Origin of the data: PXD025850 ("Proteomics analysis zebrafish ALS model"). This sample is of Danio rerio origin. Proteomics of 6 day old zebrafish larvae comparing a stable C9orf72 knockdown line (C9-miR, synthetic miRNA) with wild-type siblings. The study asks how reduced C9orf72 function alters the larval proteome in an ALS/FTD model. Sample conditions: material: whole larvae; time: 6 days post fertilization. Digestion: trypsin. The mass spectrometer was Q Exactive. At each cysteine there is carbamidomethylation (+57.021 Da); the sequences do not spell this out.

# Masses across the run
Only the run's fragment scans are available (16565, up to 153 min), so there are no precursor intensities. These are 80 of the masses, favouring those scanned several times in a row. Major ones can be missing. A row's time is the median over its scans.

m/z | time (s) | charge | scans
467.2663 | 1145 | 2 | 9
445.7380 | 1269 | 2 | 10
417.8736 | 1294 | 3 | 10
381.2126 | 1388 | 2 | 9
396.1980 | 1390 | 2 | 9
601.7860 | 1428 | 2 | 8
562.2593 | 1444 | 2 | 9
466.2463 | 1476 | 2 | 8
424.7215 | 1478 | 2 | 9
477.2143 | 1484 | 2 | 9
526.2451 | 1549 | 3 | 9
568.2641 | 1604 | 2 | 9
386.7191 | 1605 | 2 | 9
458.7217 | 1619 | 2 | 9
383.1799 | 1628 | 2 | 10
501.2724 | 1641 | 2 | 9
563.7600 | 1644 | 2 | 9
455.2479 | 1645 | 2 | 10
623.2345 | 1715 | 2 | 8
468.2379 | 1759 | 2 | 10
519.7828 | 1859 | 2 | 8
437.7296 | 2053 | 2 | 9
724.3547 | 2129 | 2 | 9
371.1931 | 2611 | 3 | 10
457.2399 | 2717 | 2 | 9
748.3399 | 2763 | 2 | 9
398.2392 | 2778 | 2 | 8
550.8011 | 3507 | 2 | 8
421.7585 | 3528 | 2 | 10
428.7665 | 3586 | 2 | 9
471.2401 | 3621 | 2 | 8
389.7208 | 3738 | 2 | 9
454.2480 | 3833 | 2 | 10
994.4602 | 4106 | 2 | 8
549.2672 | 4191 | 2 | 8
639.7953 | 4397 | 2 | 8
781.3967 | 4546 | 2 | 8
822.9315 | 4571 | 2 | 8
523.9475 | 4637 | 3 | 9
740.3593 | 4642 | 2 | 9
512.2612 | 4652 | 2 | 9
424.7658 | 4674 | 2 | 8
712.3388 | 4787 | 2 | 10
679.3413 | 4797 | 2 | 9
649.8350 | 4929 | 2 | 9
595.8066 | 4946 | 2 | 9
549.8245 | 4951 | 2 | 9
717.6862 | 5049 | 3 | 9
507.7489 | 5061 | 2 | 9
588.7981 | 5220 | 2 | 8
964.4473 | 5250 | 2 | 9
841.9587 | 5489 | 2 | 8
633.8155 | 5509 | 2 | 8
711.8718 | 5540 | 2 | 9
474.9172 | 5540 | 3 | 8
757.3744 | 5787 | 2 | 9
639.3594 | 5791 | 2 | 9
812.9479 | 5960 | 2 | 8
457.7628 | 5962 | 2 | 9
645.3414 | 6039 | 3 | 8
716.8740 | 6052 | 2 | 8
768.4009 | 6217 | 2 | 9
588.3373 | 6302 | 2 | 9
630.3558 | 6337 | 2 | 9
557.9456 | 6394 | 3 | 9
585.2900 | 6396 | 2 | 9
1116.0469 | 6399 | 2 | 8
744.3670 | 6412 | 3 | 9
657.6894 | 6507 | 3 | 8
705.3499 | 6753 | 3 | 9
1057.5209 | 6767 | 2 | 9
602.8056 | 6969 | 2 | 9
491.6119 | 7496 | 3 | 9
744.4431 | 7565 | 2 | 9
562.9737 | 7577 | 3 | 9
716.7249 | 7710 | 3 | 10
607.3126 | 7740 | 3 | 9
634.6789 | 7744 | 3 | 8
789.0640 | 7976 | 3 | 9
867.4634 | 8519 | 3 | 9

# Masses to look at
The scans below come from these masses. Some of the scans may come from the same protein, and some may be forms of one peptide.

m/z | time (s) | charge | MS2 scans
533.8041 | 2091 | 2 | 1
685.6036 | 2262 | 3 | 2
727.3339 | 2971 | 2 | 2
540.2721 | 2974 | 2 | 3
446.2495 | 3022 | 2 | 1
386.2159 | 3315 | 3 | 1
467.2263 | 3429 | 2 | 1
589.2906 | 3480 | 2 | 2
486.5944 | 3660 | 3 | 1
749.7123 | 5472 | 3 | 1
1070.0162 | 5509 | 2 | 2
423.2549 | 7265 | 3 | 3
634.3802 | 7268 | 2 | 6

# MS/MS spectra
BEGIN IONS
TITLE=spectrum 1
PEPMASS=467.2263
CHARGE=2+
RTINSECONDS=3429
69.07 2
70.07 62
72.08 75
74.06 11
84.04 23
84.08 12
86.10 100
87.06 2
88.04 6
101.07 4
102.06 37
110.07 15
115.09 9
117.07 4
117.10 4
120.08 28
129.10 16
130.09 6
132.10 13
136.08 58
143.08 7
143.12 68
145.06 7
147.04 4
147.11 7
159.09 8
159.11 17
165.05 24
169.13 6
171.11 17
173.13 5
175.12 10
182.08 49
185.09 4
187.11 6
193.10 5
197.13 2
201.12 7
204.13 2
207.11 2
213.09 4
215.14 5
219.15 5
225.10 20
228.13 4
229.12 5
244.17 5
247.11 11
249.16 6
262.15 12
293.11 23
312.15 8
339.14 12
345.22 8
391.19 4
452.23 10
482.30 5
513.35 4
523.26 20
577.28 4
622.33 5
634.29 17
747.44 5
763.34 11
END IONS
Fragment ions: 175.12 is y1 +R, 262.15 is y2 +S, 391.19 is y3 +E, 634.29 is y5 +GW, 763.34 is y6 +E, 171.11 is b2 +GL, 143.12 is a2, 84.04 is immonium E-H2O, 86.10 is immonium L/I, 102.06 is immonium E, 159.09 is immonium W
Sequence: GLEGWESR
Confidence in the match: 0.99
Source protein: Adenylosuccinate synthetase isozyme 2 (adss2, Q568F6)

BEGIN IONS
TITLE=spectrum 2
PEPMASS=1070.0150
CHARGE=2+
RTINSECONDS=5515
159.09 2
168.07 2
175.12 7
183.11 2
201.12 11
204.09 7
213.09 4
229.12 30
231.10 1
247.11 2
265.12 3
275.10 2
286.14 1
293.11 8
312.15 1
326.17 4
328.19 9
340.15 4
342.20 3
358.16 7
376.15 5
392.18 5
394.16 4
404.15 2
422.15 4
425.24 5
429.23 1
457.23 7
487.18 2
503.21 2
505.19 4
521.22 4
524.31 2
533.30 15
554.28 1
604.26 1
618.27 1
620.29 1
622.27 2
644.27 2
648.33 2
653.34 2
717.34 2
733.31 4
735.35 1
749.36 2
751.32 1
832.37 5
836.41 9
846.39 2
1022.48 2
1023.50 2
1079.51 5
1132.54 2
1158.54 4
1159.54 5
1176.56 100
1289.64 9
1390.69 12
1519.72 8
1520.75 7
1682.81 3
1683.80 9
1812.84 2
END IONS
Fragment ions: 175.12 is y1 +R, 533.30 is y5, 648.33 is y6 +D, 836.41 is y8 +ST, 1022.48 is y9 +W, 1079.51 is y10 +G, 1176.56 is y11 +P, 1289.64 is y12 +L, 1390.69 is y13 +T, 1682.81 is y15 +YE, 229.12 is b2 +VE, 328.19 is b3 +V, 457.23 is b4 +E, 620.29 is b5 +Y, 1159.54 is y11-NH3, 832.37 is b7-H2O, 201.12 is a2, 213.09 is internal-ET-H2O, 231.10 is internal-ET, 265.12 is internal-EY-CO, 275.10 is internal-EY-H2O, 293.11 is internal-EY, 340.15 is internal-EVE-H2O, 358.16 is internal-EVE, 376.15 is internal-YET-H2O, 392.18 is internal-VEY, 394.16 is internal-YET, 422.15 is internal-EYE, 521.22 is internal-EVEY, 644.27 is internal-PGWSTD, 159.09 is immonium W, 1023.50 is y9 isotope
Sequence: VEVEYETLPGWSTDTSAVR
Confidence in the match: 0.99
Source protein: Adenylosuccinate synthetase isozyme 2 (adss2, Q568F6)

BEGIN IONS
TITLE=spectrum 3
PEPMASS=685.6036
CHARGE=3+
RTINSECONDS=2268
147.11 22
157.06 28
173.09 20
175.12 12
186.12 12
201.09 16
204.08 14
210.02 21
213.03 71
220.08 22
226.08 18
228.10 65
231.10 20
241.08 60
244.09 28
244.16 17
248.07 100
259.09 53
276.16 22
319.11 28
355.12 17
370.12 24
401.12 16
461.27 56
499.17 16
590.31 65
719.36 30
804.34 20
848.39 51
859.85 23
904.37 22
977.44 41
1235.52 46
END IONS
Fragment ions: 147.11 is y1 +K, 276.16 is y2 +E, 461.27 is y4 +GK, 590.31 is y5 +E, 719.36 is y6 +E, 848.39 is y7 +E, 977.44 is y8 +E, 1235.52 is y10 +EE, 804.34 is y13^2+ +NEE, 904.37 is y15^2+ +AE, 248.07 is b2 +SC, 319.11 is b3 +A, 859.85 is y14-H2O^2+, 220.08 is a2, 173.09 is internal-AE-CO, 186.12 is internal-GK, 201.09 is internal-AE, 226.08 is internal-EN-H2O, 231.10 is internal-EE-CO, 241.08 is internal-EE-H2O, 244.09 is internal-EN, 259.09 is internal-EE
Sequence: SCAENEEEEEEEEGKEK
Confidence in the match: 0.99
Source protein: Ryanodine receptor 3 isoform X1 (ryr3, A0A8M3ALN1)

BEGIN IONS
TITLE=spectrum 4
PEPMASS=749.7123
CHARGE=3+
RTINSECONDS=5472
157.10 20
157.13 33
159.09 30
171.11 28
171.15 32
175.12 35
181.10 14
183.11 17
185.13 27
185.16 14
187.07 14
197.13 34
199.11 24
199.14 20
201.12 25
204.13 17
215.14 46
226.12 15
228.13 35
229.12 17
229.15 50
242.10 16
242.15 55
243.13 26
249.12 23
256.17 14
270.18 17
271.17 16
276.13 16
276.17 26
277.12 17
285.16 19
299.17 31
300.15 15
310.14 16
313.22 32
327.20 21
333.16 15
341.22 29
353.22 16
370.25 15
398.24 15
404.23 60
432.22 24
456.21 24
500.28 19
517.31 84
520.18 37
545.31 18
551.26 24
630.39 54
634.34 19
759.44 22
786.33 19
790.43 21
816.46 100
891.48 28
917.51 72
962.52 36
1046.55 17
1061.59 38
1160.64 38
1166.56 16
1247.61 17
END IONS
Fragment ions: 175.12 is y1 +R, 276.17 is y2 +T, 404.23 is y3 +Q, 517.31 is y4 +L, 630.39 is y5 +L, 759.44 is y6 +E, 816.46 is y7 +G, 917.51 is y8 +T, 1046.55 is y9 +E, 1247.61 is y11 +SN, 157.10 is b2 +VG, 270.18 is b3 +I, 327.20 is b4 +G, 398.24 is b5 +A, 545.31 is b6 +F, 500.28 is y4-NH3, 370.25 is a5, 228.13 is internal-GIG, 242.15 is internal-IGA, 276.13 is internal-GAF, 299.17 is internal-GIGA, 300.15 is internal-GEL, 456.21 is internal-PTEQ
Sequence: VGIGAFPTEQSNETGELLQTR
Confidence in the match: 0.99
Source protein: Adenylosuccinate synthetase isozyme 2 (adss2, Q568F6)

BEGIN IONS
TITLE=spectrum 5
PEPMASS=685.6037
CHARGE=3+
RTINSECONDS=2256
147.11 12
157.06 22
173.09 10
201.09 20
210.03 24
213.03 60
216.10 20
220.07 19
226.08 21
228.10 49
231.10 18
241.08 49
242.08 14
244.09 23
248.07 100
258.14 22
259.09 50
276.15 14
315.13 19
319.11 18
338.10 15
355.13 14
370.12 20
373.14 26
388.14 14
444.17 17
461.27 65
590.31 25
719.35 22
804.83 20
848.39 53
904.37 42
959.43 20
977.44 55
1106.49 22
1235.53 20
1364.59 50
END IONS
The same precursor as scan 3 and at about the same time. Shared peaks include scan 3's y2, y4, y5, y6, y7, y8, y10 and y15^2+.
Fragment ions: 147.11 is y1 +K, 276.15 is y2 +E, 461.27 is y4 +GK, 590.31 is y5 +E, 719.35 is y6 +E, 848.39 is y7 +E, 977.44 is y8 +E, 1106.49 is y9 +E, 1235.53 is y10 +E, 1364.59 is y11 +E, 904.37 is y15^2+, 248.07 is b2 +SC, 319.11 is b3 +A, 258.14 is y2-H2O, 959.43 is y8-H2O, 220.07 is a2, 173.09 is internal-AE-CO, 201.09 is internal-AE, 216.10 is internal-EN-CO, 226.08 is internal-EN-H2O, 231.10 is internal-EE-CO, 241.08 is internal-EE-H2O, 244.09 is internal-EN, 259.09 is internal-EE, 315.13 is internal-AEN, 370.12 is internal-EEE-H2O, 373.14 is internal-ENE, 388.14 is internal-EEE, 444.17 is internal-AENE
Sequence: SCAENEEEEEEEEGKEK
Confidence in the match: 0.99
Source protein: Ryanodine receptor 3 isoform X1 (ryr3, A0A8M3ALN1)

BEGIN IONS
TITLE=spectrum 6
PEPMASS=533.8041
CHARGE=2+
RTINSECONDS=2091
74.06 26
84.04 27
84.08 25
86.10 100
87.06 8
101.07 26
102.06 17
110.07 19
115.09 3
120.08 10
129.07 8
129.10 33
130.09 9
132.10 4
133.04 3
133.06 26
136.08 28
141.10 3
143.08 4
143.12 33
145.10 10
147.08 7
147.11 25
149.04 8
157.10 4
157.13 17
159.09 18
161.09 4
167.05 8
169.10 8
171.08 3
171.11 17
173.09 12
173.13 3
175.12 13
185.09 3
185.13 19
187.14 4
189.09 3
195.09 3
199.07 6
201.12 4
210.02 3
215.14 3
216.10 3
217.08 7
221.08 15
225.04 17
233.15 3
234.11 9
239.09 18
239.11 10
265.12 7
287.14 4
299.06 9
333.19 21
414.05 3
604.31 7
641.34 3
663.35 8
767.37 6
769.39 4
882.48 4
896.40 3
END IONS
Fragment ions: 147.11 is y1 +K, 641.34 is y5, 769.39 is y6 +Q, 882.48 is y7 +I, 185.13 is b2 +IA, 129.10 is y1-H2O, 130.09 is y1-NH3, 157.13 is a2, 74.06 is immonium T, 84.04 is immonium Q-NH3, 84.08 is immonium K-NH3, 86.10 is immonium L/I, 101.07 is immonium Q, 110.07 is immonium H
Sequence: IAIQTQQHK
Confidence in the match: 0.95
Source protein: Mitochondrial import receptor subunit TOM40 homolog isoform X1 (tomm40, A0A8M6Z1R1)

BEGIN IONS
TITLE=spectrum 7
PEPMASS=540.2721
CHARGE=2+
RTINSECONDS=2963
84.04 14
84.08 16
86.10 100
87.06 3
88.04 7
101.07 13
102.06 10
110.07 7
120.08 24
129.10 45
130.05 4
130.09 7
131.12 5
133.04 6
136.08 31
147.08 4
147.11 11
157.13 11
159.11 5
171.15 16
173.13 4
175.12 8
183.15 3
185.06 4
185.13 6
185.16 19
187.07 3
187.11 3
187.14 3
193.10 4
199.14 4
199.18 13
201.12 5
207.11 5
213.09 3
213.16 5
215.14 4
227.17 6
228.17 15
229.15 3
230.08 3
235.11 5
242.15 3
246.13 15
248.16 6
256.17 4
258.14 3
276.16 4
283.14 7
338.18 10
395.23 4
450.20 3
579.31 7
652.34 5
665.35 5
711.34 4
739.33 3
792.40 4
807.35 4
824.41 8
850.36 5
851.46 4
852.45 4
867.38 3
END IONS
Fragment ions: 147.11 is y1 +K, 248.16 is y2 +T, 395.23 is y3 +F, 739.33 is y6 +NDD, 867.38 is y7 +Q, 213.16 is b2 +VL, 129.10 is y1-H2O, 130.09 is y1-NH3, 850.36 is y7-NH3, 185.16 is a2, 84.04 is immonium Q-NH3, 84.08 is immonium K-NH3, 86.10 is immonium L/I, 87.06 is immonium N, 88.04 is immonium D, 101.07 is immonium Q, 120.08 is immonium F
Sequence: VLQNDDFTK
Confidence in the match: 0.98
Source protein: Ryanodine receptor 3 isoform X1 (ryr3, A0A8M3ALN1)

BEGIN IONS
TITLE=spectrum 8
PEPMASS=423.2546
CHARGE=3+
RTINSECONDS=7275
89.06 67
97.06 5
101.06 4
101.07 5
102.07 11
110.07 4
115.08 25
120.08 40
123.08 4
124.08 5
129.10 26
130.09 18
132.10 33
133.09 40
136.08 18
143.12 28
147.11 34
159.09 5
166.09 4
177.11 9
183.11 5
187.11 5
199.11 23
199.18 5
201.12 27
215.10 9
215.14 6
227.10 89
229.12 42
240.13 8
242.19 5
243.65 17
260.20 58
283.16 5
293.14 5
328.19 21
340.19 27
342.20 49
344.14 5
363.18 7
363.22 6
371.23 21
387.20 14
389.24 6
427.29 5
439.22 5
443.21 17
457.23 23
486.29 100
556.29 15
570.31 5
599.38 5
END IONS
Fragment ions: 147.11 is y1 +K, 260.20 is y2 +I, 389.24 is y3 +E, 486.29 is y4 +P, 243.65 is y4^2+, 599.38 is y5 +L, 229.12 is b2 +LD, 342.20 is b3 +I, 570.31 is b5 +LD, 129.10 is y1-H2O, 130.09 is y1-NH3, 242.19 is y2-H2O, 371.23 is y3-H2O, 201.12 is a2, 328.19 is internal-LDV, 340.19 is internal-LPE, 457.23 is internal-DILD
Sequence: LDILDVLPEIK
Confidence in the match: 0.99
Source protein: Adenylosuccinate synthetase isozyme 2 (adss2, Q568F6)

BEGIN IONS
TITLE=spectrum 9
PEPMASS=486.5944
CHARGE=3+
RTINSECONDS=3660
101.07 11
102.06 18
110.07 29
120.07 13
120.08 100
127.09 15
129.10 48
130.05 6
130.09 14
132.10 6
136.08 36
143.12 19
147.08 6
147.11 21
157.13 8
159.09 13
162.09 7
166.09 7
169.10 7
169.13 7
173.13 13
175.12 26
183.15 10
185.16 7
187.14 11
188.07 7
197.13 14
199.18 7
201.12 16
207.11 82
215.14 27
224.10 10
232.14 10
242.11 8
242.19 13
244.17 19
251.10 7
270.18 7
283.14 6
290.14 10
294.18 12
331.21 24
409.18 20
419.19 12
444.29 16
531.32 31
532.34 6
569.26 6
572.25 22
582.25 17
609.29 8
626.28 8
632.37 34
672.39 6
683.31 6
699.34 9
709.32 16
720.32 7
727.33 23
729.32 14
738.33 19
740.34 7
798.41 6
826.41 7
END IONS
Fragment ions: 175.12 is y1 +R, 232.14 is y2 +G, 331.21 is y3 +V, 444.29 is y4 +L, 531.32 is y5 +S, 632.37 is y6 +T, 569.26 is b5, 626.28 is b6 +G, 727.33 is b7 +T, 826.41 is b8 +V, 709.32 is b7-H2O, 699.34 is a7, 798.41 is a8, 102.06 is immonium E
Sequence: RPGEEGTVTSLVGR
Confidence in the match: 0.99
Source protein: Mitochondrial import receptor subunit TOM40 homolog isoform X1 (tomm40, A0A8M6Z1R1)

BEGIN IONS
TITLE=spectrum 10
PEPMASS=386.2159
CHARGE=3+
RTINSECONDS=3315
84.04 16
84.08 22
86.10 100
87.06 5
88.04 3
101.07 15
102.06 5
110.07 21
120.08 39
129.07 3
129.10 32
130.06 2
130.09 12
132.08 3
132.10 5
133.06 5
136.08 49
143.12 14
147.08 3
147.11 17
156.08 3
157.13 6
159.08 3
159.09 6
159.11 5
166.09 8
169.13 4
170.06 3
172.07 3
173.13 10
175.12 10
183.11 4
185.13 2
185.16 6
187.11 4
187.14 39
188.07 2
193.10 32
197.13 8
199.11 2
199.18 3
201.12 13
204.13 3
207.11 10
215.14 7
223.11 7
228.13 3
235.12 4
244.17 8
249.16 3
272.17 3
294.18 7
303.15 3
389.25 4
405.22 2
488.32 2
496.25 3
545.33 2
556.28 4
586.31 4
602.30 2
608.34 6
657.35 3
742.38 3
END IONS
Fragment ions: 147.11 is y1 +K, 204.13 is y2 +G, 556.28 is y5 +THN, 742.38 is y7 +SV, 215.14 is b2 +TI, 129.10 is y1-H2O, 130.09 is y1-NH3, 187.11 is y2-NH3, 197.13 is b2-H2O, 187.14 is a2, 84.08 is immonium K-NH3, 86.10 is immonium L/I, 87.06 is immonium N, 110.07 is immonium H
Sequence: TILSSVTHNGK
Confidence in the match: 0.98
Source protein: Ryanodine receptor 3 isoform X1 (ryr3, A0A8M3ALN1)

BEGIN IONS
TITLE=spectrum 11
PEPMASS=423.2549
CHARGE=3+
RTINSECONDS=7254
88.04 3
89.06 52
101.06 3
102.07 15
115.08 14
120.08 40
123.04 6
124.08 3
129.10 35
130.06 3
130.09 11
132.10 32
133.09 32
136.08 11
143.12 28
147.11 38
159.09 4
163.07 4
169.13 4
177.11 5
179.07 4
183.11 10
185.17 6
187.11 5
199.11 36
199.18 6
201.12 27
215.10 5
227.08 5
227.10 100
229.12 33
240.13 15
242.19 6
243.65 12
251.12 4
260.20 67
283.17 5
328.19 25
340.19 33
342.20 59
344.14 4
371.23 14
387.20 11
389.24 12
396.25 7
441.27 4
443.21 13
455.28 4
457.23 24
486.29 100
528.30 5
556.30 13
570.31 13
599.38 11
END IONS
Same precursor as scan 8 and at about the same time. Recurring here: that scan's b3, b5, y1, y2, y3, y4, y4^2+ and y5.
Fragment ions: 147.11 is y1 +K, 260.20 is y2 +I, 389.24 is y3 +E, 486.29 is y4 +P, 243.65 is y4^2+, 599.38 is y5 +L, 229.12 is b2 +LD, 342.20 is b3 +I, 570.31 is b5 +LD, 129.10 is y1-H2O, 130.09 is y1-NH3, 242.19 is y2-H2O, 371.23 is y3-H2O, 201.12 is a2, 328.19 is internal-LDV, 340.19 is internal-LPE, 441.27 is internal-ILDV, 457.23 is internal-DILD, 88.04 is immonium D
Sequence: LDILDVLPEIK
Confidence in the match: 0.99
Source protein: Adenylosuccinate synthetase isozyme 2 (adss2, Q568F6)

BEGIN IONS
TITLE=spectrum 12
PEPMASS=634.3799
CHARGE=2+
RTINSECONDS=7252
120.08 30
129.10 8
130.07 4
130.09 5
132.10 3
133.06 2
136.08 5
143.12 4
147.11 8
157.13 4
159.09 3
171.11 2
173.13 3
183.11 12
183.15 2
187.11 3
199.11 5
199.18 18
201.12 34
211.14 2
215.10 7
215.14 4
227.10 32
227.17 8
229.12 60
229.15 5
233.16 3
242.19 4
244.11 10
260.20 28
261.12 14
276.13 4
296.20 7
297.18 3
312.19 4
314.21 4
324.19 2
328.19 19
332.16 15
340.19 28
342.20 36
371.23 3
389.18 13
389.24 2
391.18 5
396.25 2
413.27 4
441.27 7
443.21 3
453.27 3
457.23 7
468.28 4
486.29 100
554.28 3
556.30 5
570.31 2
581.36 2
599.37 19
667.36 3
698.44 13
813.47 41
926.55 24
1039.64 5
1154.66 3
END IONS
Same neutral mass as scan 11, at another charge and at about the same time. The peaks in common include that scan's b2, b3, b5, y1, y2, y3, y4 and y5.
Fragment ions: 147.11 is y1 +K, 260.20 is y2 +I, 389.24 is y3 +E, 486.29 is y4 +P, 599.37 is y5 +L, 698.44 is y6 +V, 813.47 is y7 +D, 926.55 is y8 +L, 1039.64 is y9 +I, 1154.66 is y10 +D, 229.12 is b2 +LD, 342.20 is b3 +I, 570.31 is b5 +LD, 129.10 is y1-H2O, 130.09 is y1-NH3, 242.19 is y2-H2O, 371.23 is y3-H2O, 468.28 is y4-H2O, 581.36 is y5-H2O, 324.19 is b3-H2O, 201.12 is a2, 314.21 is a3, 183.15 is internal-LP-CO, 187.11 is internal-DV-CO, 199.11 is internal-PE-CO, 199.18 is internal-IL-CO, 211.14 is internal-LP, 215.10 is internal-DV, 227.10 is internal-PE, 227.17 is internal-IL, 328.19 is internal-LDV, 340.19 is internal-LPE, 441.27 is internal-ILDV, 453.27 is internal-LPEI, 457.23 is internal-DILD
Sequence: LDILDVLPEIK
Confidence in the match: 0.99
Source protein: Adenylosuccinate synthetase isozyme 2 (adss2, Q568F6)

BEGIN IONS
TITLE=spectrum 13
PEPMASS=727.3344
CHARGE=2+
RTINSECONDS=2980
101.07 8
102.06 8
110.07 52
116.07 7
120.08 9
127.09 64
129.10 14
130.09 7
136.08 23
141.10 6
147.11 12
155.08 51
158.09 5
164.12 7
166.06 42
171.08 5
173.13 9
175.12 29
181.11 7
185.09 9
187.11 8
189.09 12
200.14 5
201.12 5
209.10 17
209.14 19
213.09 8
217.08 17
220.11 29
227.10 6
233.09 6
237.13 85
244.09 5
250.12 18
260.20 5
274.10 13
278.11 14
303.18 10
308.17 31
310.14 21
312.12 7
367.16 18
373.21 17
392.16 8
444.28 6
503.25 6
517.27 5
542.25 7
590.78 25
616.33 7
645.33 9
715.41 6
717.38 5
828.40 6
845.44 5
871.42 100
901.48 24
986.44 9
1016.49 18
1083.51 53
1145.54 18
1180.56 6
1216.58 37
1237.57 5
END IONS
Fragment ions: 175.12 is y1 +R, 517.27 is y4 +NVE, 645.33 is y5 +Q, 871.42 is y7 +PE, 986.44 is y8 +D, 1083.51 is y9 +P, 542.25 is y9^2+, 1180.56 is y10 +P, 590.78 is y10^2+, 1237.57 is y11 +G, 217.08 is b2 +SE, 274.10 is b3 +G, 158.09 is y1-NH3, 189.09 is a2, 310.14 is internal-PPD, 367.16 is internal-GPPD, 101.07 is immonium Q, 102.06 is immonium E
Sequence: SEGPPDPEQNVER
Confidence in the match: 0.99
Source protein: Ryanodine receptor 3 isoform X1 (ryr3, A0A8M3ALN1)

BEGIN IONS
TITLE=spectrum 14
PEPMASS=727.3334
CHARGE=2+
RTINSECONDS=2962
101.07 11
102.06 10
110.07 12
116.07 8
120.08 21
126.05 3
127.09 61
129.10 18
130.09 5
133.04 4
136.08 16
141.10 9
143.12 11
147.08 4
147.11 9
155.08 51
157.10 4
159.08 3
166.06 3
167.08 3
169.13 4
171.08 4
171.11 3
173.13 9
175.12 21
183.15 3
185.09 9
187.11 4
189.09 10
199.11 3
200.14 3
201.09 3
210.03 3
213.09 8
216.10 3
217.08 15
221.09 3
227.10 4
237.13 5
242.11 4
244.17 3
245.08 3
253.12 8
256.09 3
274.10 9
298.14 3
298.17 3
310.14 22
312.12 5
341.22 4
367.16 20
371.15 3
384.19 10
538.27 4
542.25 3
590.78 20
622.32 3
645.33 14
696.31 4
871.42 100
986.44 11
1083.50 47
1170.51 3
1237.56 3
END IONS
Same precursor as scan 13 and at about the same time. Recurring here: scan 13's b3, y1, y5, y7, y8, y9, y9^2+ and y10^2+.
Fragment ions: 175.12 is y1 +R, 645.33 is y5, 871.42 is y7 +PE, 986.44 is y8 +D, 1083.50 is y9 +P, 542.25 is y9^2+, 590.78 is y10^2+ +P, 217.08 is b2 +SE, 274.10 is b3 +G, 371.15 is b4 +P, 256.09 is b3-H2O, 189.09 is a2, 310.14 is internal-PPD, 367.16 is internal-GPPD, 101.07 is immonium Q, 102.06 is immonium E
Sequence: SEGPPDPEQNVER
Confidence in the match: 0.99
Source protein: Ryanodine receptor 3 isoform X1 (ryr3, A0A8M3ALN1)

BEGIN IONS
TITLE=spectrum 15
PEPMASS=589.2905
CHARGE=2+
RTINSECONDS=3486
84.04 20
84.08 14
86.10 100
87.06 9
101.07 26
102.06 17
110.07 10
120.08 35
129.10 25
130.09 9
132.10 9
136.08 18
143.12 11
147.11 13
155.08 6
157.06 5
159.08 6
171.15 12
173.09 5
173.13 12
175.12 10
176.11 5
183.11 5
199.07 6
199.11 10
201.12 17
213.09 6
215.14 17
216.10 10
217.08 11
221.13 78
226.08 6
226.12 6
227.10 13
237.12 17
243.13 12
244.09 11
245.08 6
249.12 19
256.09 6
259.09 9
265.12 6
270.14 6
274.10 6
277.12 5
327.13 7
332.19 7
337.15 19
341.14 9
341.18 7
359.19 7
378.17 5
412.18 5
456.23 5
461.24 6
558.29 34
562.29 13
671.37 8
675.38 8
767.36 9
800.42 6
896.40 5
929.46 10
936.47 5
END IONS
Fragment ions: 147.11 is y1 +K, 332.19 is y3 +NA, 558.29 is y5 +PE, 671.37 is y6 +L, 800.42 is y7 +E, 929.46 is y8 +E, 249.12 is b2 +TF, 129.10 is y1-H2O, 130.09 is y1-NH3, 201.12 is y2-NH3, 456.23 is y8-H2O^2+, 221.13 is a2, 199.11 is internal-PE-CO, 215.14 is internal-EL-CO, 216.10 is internal-EN-CO, 226.08 is internal-EN-H2O, 227.10 is internal-PE, 243.13 is internal-EL, 244.09 is internal-EN, 259.09 is internal-EE, 277.12 is internal-FE, 341.14 is internal-PEN, 412.18 is internal-PENA, 84.04 is immonium E-H2O, 84.08 is immonium K-NH3, 86.10 is immonium L/I, 87.06 is immonium N, 102.06 is immonium E, 120.08 is immonium F
Sequence: TFEELPENAK
Confidence in the match: 0.99
Source protein: Adenylosuccinate synthetase isozyme 2 (adss2, Q568F6)

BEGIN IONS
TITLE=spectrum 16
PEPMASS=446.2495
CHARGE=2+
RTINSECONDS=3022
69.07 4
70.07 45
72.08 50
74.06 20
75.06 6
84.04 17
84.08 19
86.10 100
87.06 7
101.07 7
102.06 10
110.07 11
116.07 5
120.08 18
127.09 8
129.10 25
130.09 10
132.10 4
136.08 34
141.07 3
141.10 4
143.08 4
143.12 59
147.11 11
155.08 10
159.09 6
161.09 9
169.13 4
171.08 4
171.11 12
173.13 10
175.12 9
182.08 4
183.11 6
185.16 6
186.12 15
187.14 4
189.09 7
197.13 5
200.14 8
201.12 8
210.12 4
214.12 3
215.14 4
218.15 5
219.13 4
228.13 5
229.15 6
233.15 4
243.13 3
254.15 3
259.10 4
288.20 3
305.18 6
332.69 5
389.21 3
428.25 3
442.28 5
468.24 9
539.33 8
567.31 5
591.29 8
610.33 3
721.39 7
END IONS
Fragment ions: 147.11 is y1 +K, 218.15 is y2 +A, 305.18 is y3 +S, 468.24 is y4 +Y, 567.31 is y5 +V, 332.69 is y6^2+ +P, 721.39 is y7 +G, 171.11 is b2 +GI, 228.13 is b3 +G, 129.10 is y1-H2O, 130.09 is y1-NH3, 201.12 is y2-NH3, 210.12 is b3-H2O, 143.12 is a2, 200.14 is a3, 127.09 is internal-GP-CO, 155.08 is internal-GP, 169.13 is internal-PV-CO, 197.13 is internal-PV, 254.15 is internal-GPV, 70.07 is immonium P, 72.08 is immonium V, 84.08 is immonium K-NH3, 86.10 is immonium L/I, 136.08 is immonium Y
Sequence: GIGPVYSAK
Confidence in the match: 0.99
Source protein: Adenylosuccinate synthetase isozyme 2 (adss2, Q568F6)

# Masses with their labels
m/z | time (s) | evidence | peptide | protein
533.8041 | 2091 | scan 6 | IAIQTQQHK | tomm40
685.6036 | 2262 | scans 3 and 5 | SCAENEEEEEEEEGKEK | ryr3
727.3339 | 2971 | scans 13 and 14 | SEGPPDPEQNVER | ryr3
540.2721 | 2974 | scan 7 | VLQNDDFTK | ryr3
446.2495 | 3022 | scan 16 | GIGPVYSAK | adss2
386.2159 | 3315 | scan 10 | TILSSVTHNGK | ryr3
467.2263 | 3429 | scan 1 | GLEGWESR | adss2
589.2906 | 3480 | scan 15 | TFEELPENAK | adss2
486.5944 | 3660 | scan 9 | RPGEEGTVTSLVGR | tomm40
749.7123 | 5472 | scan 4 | VGIGAFPTEQSNETGELLQTR | adss2
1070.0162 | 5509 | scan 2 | VEVEYETLPGWSTDTSAVR | adss2
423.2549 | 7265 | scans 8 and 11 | LDILDVLPEIK | adss2
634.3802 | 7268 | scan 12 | LDILDVLPEIK | adss2

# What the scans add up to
- Scans 1, 2, 4, 8, 11, 12, 15 and 16: 6 peptides of Adenylosuccinate synthetase isozyme 2 (adss2, Q568F6). These scans cover residues 118-125, 164-172, 303-323, 362-372 and 397-425 of its 455 residues.
- Scans 3, 5, 7, 10, 13 and 14: 4 peptides of Ryanodine receptor 3 isoform X1 (ryr3, A0A8M3ALN1). These scans cover residues 3442-3454, 3593-3609, 3732-3740 and 4651-4661 of its 4863 residues.
- Scans 6 and 9: 2 peptides of Mitochondrial import receptor subunit TOM40 homolog isoform X1 (tomm40, A0A8M6Z1R1). These scans cover residues 175-183 and 239-252 of its 360 residues.